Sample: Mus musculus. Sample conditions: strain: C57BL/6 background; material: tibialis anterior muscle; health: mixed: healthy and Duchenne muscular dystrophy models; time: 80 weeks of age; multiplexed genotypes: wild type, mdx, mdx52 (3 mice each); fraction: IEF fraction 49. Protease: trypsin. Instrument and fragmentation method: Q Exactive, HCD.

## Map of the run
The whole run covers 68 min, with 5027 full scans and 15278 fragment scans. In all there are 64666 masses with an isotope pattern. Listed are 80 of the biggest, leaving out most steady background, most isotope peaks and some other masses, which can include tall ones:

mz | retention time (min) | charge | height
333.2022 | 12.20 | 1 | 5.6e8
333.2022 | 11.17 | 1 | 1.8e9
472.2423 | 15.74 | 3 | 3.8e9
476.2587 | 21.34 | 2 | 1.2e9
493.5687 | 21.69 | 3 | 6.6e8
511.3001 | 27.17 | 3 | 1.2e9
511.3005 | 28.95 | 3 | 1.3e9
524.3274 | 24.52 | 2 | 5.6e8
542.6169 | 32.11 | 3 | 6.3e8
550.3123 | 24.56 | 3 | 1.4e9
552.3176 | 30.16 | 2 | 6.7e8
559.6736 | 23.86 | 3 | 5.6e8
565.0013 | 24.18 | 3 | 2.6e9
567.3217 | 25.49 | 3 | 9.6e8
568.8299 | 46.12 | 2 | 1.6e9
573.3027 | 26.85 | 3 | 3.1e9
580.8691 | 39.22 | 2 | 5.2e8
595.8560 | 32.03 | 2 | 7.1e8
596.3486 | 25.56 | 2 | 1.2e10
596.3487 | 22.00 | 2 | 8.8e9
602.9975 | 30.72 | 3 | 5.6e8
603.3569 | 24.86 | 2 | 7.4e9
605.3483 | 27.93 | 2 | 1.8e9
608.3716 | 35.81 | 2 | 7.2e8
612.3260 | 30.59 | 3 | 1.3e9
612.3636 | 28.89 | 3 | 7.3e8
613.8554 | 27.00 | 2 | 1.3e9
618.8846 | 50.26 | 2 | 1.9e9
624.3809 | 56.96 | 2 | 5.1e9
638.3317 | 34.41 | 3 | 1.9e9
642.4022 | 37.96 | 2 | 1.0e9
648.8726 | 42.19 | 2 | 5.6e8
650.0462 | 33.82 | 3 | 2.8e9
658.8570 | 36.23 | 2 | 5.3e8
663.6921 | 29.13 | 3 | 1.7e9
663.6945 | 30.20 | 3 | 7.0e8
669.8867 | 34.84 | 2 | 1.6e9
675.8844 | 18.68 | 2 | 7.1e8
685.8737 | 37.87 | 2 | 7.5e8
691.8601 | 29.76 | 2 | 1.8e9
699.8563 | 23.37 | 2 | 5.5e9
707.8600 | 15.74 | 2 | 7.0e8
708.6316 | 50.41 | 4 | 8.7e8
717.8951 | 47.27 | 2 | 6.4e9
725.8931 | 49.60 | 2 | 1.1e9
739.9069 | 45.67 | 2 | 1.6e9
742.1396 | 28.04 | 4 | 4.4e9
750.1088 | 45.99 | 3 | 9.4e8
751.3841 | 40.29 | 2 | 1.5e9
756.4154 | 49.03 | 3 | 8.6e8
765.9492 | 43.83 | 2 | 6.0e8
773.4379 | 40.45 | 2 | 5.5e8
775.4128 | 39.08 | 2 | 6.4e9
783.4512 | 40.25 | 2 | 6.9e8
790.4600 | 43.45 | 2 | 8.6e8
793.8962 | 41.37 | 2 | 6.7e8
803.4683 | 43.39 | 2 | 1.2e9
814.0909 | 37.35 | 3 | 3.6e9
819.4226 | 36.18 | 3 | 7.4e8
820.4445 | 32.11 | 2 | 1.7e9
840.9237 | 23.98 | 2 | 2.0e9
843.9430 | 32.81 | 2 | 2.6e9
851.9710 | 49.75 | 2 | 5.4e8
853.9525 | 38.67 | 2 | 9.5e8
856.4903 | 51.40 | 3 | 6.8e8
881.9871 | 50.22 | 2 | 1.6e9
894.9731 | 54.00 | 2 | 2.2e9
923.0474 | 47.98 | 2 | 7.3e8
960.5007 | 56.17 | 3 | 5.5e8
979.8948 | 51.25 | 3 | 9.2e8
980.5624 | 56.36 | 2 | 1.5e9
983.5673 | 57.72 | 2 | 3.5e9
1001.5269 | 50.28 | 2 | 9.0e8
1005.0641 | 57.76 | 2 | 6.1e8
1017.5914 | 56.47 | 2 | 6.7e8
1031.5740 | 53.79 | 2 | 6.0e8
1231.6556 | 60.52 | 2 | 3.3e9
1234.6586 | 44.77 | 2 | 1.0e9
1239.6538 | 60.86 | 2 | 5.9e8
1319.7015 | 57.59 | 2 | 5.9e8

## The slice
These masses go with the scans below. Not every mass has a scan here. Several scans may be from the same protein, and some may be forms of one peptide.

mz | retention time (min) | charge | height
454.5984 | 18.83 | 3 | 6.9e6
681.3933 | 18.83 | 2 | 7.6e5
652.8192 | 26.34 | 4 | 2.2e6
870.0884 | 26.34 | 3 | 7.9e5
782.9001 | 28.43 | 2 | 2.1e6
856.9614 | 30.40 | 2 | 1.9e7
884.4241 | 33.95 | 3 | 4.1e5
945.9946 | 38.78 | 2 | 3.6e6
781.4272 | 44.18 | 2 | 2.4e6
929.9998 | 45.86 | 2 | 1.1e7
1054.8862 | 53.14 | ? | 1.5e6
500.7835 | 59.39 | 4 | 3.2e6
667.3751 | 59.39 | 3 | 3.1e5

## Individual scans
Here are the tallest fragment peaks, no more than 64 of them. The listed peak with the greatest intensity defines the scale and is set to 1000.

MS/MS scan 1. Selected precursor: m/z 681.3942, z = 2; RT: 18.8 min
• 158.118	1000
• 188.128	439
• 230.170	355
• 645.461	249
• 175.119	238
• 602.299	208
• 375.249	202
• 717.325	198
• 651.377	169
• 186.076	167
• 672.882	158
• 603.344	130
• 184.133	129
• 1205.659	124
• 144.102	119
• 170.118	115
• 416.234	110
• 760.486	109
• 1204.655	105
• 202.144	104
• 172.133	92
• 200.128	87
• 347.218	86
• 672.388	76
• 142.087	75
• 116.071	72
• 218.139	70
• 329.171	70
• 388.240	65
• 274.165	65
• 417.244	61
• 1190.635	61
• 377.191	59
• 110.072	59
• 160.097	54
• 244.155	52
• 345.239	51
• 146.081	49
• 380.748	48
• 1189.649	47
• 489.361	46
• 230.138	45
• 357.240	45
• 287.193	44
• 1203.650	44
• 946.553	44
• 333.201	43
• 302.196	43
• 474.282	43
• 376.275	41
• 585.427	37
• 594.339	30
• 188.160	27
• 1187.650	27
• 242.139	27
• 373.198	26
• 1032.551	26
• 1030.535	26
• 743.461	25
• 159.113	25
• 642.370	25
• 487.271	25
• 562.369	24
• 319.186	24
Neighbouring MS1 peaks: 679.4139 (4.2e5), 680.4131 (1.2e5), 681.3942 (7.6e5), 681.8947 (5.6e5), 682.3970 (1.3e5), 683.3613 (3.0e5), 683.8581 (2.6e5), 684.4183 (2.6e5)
Fragment matches: y1 175.119 | y3 645.461 | y4 760.486 | y4^2 380.748 | y6 946.553 | b1 287.193 | b2 416.234 | b3 487.271 | b4 602.299 | b5 717.325 | b7^2 594.339 | y4-NH3 743.461 | a2 388.240 | precursor-H2O^2 672.388 | precursor-NH3^2 672.882 | whole tag 230.170
Call: [TMT6plex]-GEADDLK[TMT6plex]R
How sure: confident
Alternatives: none in contention
Protein: Nidogen-2 (Nid2, O88322)

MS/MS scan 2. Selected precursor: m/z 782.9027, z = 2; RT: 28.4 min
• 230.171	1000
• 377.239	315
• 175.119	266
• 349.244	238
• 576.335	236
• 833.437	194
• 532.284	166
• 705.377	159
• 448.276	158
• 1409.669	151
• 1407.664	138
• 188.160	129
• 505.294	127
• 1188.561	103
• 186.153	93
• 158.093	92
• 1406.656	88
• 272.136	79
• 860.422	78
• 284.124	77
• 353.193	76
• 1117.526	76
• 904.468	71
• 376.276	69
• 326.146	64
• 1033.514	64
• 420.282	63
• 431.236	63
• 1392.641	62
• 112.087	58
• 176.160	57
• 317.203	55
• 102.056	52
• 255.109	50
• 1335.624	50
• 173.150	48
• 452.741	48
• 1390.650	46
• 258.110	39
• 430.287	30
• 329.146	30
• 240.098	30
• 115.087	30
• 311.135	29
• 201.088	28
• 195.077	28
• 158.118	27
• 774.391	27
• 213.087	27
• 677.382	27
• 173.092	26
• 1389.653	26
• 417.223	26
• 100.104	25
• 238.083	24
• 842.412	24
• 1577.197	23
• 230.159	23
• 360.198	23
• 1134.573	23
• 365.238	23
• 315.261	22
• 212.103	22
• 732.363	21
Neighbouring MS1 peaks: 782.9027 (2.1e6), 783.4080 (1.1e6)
Fragment matches: y1 175.119 | y3 360.198 | y4 431.236 | y5 532.284 | y7 732.363 | y8 860.422 | y11 1117.526 | y12 1188.561 | b1 377.239 | b2 448.276 | b3 505.294 | b4 576.335 | b5 705.377 | b6 833.437 | b7 904.468 | b8 1033.514 | b9 1134.573 | y1-NH3 158.093 | y2-NH3 272.136 | y8-H2O 842.412 | a1 349.244 | a2 420.282 | a5 677.382 | precursor-NH3^2 774.391 | int TA 173.092 | int AE 201.088 | int EQ-H2O 240.098 | int EQ 258.110 | int AEQ-H2O 311.135 | int AEQ 329.146 | Imm-E 102.056 | Imm-R-NH3 112.087 | whole tag 230.171
Call: [TMT6plex]-FAGAEQAETAANR
How sure: confident
Alternatives: none in contention
Protein: Alpha-actinin-3 (Actn3, O88990) (or a close relative)

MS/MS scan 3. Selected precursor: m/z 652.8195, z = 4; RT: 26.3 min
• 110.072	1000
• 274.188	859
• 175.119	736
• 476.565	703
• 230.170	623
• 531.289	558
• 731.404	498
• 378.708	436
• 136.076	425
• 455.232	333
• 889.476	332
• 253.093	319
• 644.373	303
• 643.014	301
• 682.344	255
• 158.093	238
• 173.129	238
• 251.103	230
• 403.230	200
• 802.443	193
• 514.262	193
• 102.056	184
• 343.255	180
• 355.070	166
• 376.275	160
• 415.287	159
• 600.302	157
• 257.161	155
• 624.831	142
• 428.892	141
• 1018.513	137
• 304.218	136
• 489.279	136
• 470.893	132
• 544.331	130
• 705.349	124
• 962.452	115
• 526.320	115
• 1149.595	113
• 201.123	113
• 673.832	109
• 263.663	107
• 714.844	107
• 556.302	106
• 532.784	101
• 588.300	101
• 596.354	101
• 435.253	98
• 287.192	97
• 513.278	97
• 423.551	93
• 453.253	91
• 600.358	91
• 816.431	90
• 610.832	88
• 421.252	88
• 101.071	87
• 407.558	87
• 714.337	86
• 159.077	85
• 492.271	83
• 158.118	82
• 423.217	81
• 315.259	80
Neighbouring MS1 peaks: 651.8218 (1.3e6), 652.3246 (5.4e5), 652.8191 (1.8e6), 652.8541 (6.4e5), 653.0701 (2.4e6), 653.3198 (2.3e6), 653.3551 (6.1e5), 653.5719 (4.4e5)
Fragment matches: y1 175.119 | y2 274.188 | y3 403.230 | y4 531.289 | y5 644.373 | y6 731.404 | y7 802.443 | y8 889.476 | y9 1018.513 | b2 415.287 | b3 544.331 | b8^2 588.300 | b10^2 714.337 | b10^3 476.565 | y1-NH3 158.093 | y2-NH3 257.161 | y4-H2O 513.278 | y4-NH3 514.262 | b3-H2O 526.320 | b3-H2O^2 263.663 | int SA 159.077 | int SL-CO 173.129 | int SL 201.123 | int HD 253.093 | Imm-Q 101.071 | Imm-E 102.056 | Imm-H 110.072 | Imm-Y 136.076 | whole tag 230.170 | b10^2 iso1 714.844
Call: GK[TMT6plex]EEM[Oxidation]LNQHDYESASLQEVR
How sure: confident
Alternatives: none in contention
Protein: Alpha-actinin-3 (Actn3, O88990)

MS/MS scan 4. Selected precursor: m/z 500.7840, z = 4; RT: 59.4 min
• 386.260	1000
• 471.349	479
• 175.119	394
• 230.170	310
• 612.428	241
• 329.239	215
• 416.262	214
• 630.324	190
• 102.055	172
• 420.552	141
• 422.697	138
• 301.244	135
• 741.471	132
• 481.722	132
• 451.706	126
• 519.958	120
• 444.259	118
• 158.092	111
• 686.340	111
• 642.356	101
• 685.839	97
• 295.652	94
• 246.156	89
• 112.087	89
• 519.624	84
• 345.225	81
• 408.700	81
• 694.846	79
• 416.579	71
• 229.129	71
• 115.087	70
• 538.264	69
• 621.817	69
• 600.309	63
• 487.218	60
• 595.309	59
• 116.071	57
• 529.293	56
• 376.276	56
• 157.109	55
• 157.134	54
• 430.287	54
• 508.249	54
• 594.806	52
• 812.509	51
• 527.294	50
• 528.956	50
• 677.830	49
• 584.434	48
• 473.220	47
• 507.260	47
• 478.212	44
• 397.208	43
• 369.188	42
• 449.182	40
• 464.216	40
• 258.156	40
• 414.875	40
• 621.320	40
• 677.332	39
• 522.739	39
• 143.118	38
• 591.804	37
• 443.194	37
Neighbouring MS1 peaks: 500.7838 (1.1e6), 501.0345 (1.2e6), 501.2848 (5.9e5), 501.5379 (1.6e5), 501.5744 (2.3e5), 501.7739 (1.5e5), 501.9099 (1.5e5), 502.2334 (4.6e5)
Fragment matches: y1 175.119 | y2 246.156 | y3 345.225 | y4 416.262 | y9^2 481.722 | y10^2 538.264 | y11^2 594.806 | y12^2 630.324 | y13^2 694.846 | b1 329.239 | b2 386.260 | b4 612.428 | b5 741.471 | b6 812.509 | y1-H2O 157.109 | y1-NH3 158.092 | y2-NH3 229.129 | y12-H2O^2 621.320 | y12-NH3^2 621.817 | y13-H2O^2 685.839 | y13-NH3^2 686.340 | a1 301.244 | a3 471.349 | a4 584.434 | Imm-E 102.055 | Imm-R-NH3 112.087 | whole tag 230.170 | y11^2 iso1 595.309
Call: [TMT6plex]-VGLLEALLPGQPEAVAR, carrying a potassium ion in place of a proton (+37.956 Da) at an undetermined site
How sure: fairly confident
Alternatives: none in contention
Protein: Glutathione synthetase (Gss, P51855)

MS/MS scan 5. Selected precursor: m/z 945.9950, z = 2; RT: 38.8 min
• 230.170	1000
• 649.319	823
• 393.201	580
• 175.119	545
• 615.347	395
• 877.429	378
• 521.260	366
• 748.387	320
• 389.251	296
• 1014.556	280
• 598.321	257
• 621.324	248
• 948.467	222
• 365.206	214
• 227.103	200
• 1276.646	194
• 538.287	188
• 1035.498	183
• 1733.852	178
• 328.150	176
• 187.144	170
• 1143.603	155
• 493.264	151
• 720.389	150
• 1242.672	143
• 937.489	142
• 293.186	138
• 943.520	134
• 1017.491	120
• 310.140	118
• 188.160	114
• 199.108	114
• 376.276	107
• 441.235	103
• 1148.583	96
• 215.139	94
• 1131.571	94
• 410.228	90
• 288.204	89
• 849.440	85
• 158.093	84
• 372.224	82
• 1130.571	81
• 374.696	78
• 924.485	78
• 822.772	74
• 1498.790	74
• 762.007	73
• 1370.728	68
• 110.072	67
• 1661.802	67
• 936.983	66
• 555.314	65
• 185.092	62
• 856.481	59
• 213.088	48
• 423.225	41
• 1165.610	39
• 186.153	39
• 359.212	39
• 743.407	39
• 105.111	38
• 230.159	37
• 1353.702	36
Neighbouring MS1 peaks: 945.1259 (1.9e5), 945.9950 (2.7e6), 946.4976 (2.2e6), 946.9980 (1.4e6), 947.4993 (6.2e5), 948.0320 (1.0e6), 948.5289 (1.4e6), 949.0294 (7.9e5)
Fragment matches: y1 175.119 | y2 288.204 | y3 389.251 | y5 615.347 | y6 743.407 | y8 943.520 | y9 1014.556 | y10 1143.603 | y11 1242.672 | y12 1370.728 | y13 1498.790 | b1 393.201 | b2 521.260 | b3 649.319 | b4 748.387 | b5 877.429 | b6 948.467 | b7 1035.498 | b8 1148.583 | b9 1276.646 | y1-NH3 158.093 | y3-NH3 372.224 | y5-NH3 598.321 | y12-NH3 1353.702 | b7-H2O 1017.491 | b8-H2O 1130.571 | a1 365.206 | a2 493.264 | a3 621.324 | a4 720.389 | a5 849.440 | precursor-H2O^2 936.983 | precursor-NH3^2 937.489 | int TL-CO 187.144 | int PE-CO 199.108 | int TL 215.139 | int PE 227.103 | int PET-H2O 310.140 | int PET 328.150 | int PETL 441.235 | whole tag 230.170 | b8-H2O iso1 1131.571
Call: [TMT6plex]-M[Dioxidation]QQVEASLQPETLR
How sure: fairly confident
Alternatives: none in contention
Protein: Serine protease inhibitor A3M (Serpina3m, Q03734) (or a close relative)

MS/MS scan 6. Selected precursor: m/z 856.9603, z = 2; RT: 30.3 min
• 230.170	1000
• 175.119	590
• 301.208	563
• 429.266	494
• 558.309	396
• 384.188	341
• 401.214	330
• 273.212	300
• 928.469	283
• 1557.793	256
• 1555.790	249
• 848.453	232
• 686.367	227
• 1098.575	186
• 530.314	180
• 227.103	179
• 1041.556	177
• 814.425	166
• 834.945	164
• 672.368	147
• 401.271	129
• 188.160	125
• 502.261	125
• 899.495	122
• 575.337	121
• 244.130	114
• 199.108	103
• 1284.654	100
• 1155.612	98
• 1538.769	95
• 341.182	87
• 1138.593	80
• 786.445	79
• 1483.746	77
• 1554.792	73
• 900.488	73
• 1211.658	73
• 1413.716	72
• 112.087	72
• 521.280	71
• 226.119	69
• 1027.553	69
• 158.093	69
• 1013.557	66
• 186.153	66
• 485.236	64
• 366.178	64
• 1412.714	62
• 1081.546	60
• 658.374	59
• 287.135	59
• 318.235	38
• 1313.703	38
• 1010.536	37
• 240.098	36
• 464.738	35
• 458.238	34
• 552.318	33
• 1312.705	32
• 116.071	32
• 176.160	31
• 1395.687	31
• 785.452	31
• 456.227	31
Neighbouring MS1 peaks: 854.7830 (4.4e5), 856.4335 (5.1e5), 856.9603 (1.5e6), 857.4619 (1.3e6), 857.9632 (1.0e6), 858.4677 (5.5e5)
Fragment matches: y1 175.119 | y3 401.214 | y4 502.261 | y6 672.368 | y7 785.452 | y8 899.495 | y9 1027.553 | y10 1155.612 | y11 1284.654 | y12 1412.714 | b1 301.208 | b2 429.266 | b3 558.309 | b4 686.367 | b5 814.425 | b6 928.469 | b7 1041.556 | b8 1098.575 | b9 1211.658 | b10 1312.705 | y1-NH3 158.093 | y2-NH3 287.135 | y3-NH3 384.188 | y4-NH3 485.236 | y9-NH3 1010.536 | y10-NH3 1138.593 | y12-NH3 1395.687 | b8-NH3 1081.546 | a1 273.212 | a2 401.271 | a3 530.314 | a4 658.374 | a7 1013.557 | precursor-NH3^2 848.453 | int TP 199.108 | int PE 227.103 | Imm-R-NH3 112.087 | whole tag 230.170 | b10 iso1 1313.703 | y12 iso1 1413.716
Call: [TMT6plex]-AQEQQNLGLTPER
How sure: confident
Alternatives: none in contention
Protein: Voltage-dependent calcium channel gamma-6 subunit (Cacng6, Q8VHW3)

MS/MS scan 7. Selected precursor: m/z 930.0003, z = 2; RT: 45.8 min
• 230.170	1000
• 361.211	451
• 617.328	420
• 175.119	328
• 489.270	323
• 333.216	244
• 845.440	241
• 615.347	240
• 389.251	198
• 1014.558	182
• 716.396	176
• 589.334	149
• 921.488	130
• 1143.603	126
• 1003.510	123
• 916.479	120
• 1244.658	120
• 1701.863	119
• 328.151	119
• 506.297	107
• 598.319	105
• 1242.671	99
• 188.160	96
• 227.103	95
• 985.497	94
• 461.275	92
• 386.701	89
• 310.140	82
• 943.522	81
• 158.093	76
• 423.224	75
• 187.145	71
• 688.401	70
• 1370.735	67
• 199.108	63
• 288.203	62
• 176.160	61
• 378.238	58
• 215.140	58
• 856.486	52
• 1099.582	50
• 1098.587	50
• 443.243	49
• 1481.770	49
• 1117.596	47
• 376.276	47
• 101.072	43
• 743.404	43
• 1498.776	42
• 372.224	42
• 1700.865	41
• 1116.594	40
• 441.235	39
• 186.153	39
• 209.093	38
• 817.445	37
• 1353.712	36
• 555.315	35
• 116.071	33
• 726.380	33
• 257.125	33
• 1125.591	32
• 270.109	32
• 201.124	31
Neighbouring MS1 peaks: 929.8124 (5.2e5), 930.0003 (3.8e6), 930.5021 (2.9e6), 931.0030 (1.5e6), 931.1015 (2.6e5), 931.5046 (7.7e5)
Against scan 5, this peptide measures about 31.99 Da lighter. Recurring here: that scan's y5, y6, y8, y9, y10, y11, y12 and y13. Shifted by that mass: that scan's b1 to 361.211, b2 to 489.270, b3 to 617.328, b4 to 716.396, b5 to 845.440.
Fragment matches: y1 175.119 | y2 288.203 | y3 389.251 | y5 615.347 | y6 743.404 | y7 856.486 | y8 943.522 | y9 1014.558 | y10 1143.603 | y11 1242.671 | y12 1370.735 | y13 1498.776 | b1 361.211 | b2 489.270 | b3 617.328 | b4 716.396 | b5 845.440 | b6 916.479 | b7 1003.510 | b8 1116.594 | b9 1244.658 | y1-NH3 158.093 | y3-NH3 372.224 | y5-NH3 598.319 | y6-NH3 726.380 | y10-H2O 1125.591 | y12-NH3 1353.712 | y13-NH3 1481.770 | b7-H2O 985.497 | b8-H2O 1098.587 | a1 333.216 | a2 461.275 | a3 589.334 | a4 688.401 | a5 817.445 | precursor-NH3^2 921.488 | int TL-CO 187.145 | int PE-CO 199.108 | int SL 201.124 | int PE-H2O 209.093 | int TL 215.140 | int PE 227.103 | int QQ 257.125 | int PET-H2O 310.140 | int PET 328.151 | int PETL 441.235 | Imm-Q 101.072 | whole tag 230.170 | b8-H2O iso1 1099.582 | b8 iso1 1117.596
Call: [TMT6plex]-MQQVEASLQPETLR
How sure: confident
Alternatives: none in contention
Protein: Serine protease inhibitor A3M (Serpina3m, Q03734) (or a close relative)

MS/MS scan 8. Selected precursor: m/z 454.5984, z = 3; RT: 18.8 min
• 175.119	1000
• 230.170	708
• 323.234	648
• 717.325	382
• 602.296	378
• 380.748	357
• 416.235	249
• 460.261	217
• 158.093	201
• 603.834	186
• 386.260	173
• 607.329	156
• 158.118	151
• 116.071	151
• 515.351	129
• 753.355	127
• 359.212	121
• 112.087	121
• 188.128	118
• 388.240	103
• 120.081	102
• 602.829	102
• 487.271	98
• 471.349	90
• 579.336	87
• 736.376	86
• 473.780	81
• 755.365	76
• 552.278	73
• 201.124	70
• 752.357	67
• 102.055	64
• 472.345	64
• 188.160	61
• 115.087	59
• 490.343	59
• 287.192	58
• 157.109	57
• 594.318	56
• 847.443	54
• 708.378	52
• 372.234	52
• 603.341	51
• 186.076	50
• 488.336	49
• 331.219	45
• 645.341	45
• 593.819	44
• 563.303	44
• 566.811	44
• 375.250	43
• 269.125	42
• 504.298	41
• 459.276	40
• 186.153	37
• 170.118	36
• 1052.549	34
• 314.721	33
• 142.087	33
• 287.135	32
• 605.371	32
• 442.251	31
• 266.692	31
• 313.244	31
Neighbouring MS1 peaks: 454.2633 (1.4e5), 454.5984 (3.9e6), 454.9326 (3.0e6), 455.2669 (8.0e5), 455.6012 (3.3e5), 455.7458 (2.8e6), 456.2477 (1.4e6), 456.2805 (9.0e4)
Same neutral mass as scan 1, at another charge and at about the same time. Shared peaks include that scan's b1, b2, b3, b4, b5, y1 and y4^2.
Fragment matches: y1 175.119 | y2^2 266.692 | y3^2 323.234 | y4^2 380.748 | y6^2 473.780 | b1 287.192 | b2 416.235 | b3 487.271 | b4 602.296 | b5 717.325 | y1-H2O 157.109 | y1-NH3 158.093 | y2-NH3 515.351 | y3-NH3^2 314.721 | y4-NH3^2 372.234 | a2 388.240 | a3 459.276 | int LK[TMT6plex] 471.349 | Imm-E 102.055 | Imm-R-NH3 112.087 | whole tag 230.170
Call: [TMT6plex]-GEADDLK[TMT6plex]R
How sure: confident
Alternatives: none in contention
Protein: Nidogen-2 (Nid2, O88322)

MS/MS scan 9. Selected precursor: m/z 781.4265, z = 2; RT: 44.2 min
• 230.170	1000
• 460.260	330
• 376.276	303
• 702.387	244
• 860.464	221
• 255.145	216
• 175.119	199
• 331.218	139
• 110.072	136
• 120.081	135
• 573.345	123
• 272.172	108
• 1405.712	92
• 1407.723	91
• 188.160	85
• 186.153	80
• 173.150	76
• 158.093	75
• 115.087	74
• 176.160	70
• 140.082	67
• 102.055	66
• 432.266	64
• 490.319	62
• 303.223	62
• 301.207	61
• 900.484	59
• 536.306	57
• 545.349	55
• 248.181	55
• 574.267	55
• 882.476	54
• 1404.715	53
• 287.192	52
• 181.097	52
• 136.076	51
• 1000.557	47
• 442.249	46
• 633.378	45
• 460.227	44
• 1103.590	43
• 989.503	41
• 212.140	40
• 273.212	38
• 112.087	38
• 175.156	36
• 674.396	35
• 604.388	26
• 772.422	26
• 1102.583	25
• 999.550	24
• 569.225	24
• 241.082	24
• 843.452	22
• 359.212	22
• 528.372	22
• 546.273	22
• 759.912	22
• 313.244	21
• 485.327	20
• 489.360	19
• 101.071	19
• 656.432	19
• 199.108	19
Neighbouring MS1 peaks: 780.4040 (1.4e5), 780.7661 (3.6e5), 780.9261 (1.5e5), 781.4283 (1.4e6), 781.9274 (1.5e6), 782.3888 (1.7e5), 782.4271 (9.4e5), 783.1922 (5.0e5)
Fragment matches: y1 175.119 | y2 272.172 | y8 860.464 | y9 989.503 | y10 1102.583 | b1 331.218 | b2 460.260 | b3 573.345 | b4 702.387 | b6 900.484 | b7 999.550 | y1-NH3 158.093 | y2-NH3 255.145 | y5-NH3 546.273 | b2-H2O 442.249 | b6-H2O 882.476 | a1 303.223 | a2 432.266 | a3 545.349 | a4 674.396 | precursor-H2O^2 772.422 | int PT-H2O 181.097 | int PT 199.108 | Imm-E 102.055 | Imm-R-NH3 112.087 | Imm-F 120.081 | whole tag 230.170
Call: [TMT6plex]-TEIEPTVFGSPR
How sure: confident
Alternatives: none in contention
Protein: Protein phosphatase 1 regulatory subunit 3C (Ppp1r3c, Q7TMB3)

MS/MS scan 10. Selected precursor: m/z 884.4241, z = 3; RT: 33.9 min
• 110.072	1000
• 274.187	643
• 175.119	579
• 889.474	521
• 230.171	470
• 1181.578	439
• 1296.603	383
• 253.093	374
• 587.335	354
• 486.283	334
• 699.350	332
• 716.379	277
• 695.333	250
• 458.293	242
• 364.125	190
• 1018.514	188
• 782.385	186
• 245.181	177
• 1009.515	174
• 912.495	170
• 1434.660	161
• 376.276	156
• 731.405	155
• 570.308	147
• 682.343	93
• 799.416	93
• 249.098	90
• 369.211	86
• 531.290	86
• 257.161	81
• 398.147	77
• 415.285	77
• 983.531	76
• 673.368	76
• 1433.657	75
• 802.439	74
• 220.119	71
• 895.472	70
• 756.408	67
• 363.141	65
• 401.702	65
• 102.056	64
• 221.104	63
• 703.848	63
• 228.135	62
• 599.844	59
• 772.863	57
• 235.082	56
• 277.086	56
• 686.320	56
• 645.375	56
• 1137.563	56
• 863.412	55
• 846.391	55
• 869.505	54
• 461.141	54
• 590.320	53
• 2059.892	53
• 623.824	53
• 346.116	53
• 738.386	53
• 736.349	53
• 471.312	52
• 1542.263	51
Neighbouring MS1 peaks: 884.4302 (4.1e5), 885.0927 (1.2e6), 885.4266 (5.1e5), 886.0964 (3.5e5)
Relative to scan 3, the neutral mass is about 43.00 Da heavier. Recurring here: scan 3's y1, y2, y4, y6, y7, y8 and y9.
Fragment matches: y1 175.119 | y2 274.187 | y4 531.290 | y6 731.405 | y7 802.439 | y8 889.474 | y9 1018.514 | y10 1181.578 | y11 1296.603 | y12 1433.657 | b4 863.412 | y2-NH3 257.161 | y13-NH3^2 772.863 | b3-NH3 699.350 | int LN 228.135 | int HD 253.093 | int EM[Oxidation] 277.086 | Imm-E 102.056 | Imm-H 110.072 | whole tag 230.171
Call: [TMT6plex]-K[Succinyl]EEM[Oxidation]LNQHDYESASLQEVR
How sure: fairly confident
Alternatives: none in contention
Protein: Alpha-actinin-3 (Actn3, O88990)

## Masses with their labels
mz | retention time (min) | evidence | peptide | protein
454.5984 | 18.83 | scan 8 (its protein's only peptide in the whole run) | [TMT6plex]-GEADDLK[TMT6plex]R | Nid2 (rests on one peptide)
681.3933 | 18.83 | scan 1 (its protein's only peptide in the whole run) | [TMT6plex]-GEADDLK[TMT6plex]R | Nid2 (rests on one peptide)
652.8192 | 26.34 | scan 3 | GK[TMT6plex]EEM[Oxidation]LNQHDYESASLQEVR | Actn3
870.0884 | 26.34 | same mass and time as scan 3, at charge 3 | GK[TMT6plex]EEM[Oxidation]LNQHDYESASLQEVR | Actn3
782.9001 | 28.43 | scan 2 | [TMT6plex]-FAGAEQAETAANR | Actn3 (or a close relative)
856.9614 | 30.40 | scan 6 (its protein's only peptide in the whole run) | [TMT6plex]-AQEQQNLGLTPER | Cacng6 (rests on one peptide)
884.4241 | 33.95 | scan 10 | [TMT6plex]-K[Succinyl]EEM[Oxidation]LNQHDYESASLQEVR | Actn3
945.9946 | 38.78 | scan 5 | [TMT6plex]-M[Dioxidation]QQVEASLQPETLR | Serpina3m (or a close relative)
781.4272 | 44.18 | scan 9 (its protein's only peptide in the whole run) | [TMT6plex]-TEIEPTVFGSPR | Ppp1r3c (rests on one peptide)
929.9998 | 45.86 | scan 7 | [TMT6plex]-MQQVEASLQPETLR | Serpina3m (or a close relative)
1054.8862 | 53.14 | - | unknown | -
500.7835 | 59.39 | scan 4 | [TMT6plex]-VGLLEALLPGQPEAVAR, carrying a potassium ion in place of a proton (+37.956 Da) at an undetermined site | Gss
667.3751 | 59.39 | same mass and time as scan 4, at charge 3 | [TMT6plex]-VGLLEALLPGQPEAVAR + a potassium ion in place of a proton (+37.956 Da) (site open) | Gss

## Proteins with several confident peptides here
- Scans 2, 3 and 10: 3 peptides of Alpha-actinin-3 (Actn3, O88990). These scans cover residues 262-274 and 425-444 of its 900 residues. 1 of the peptides could also come from a close relative.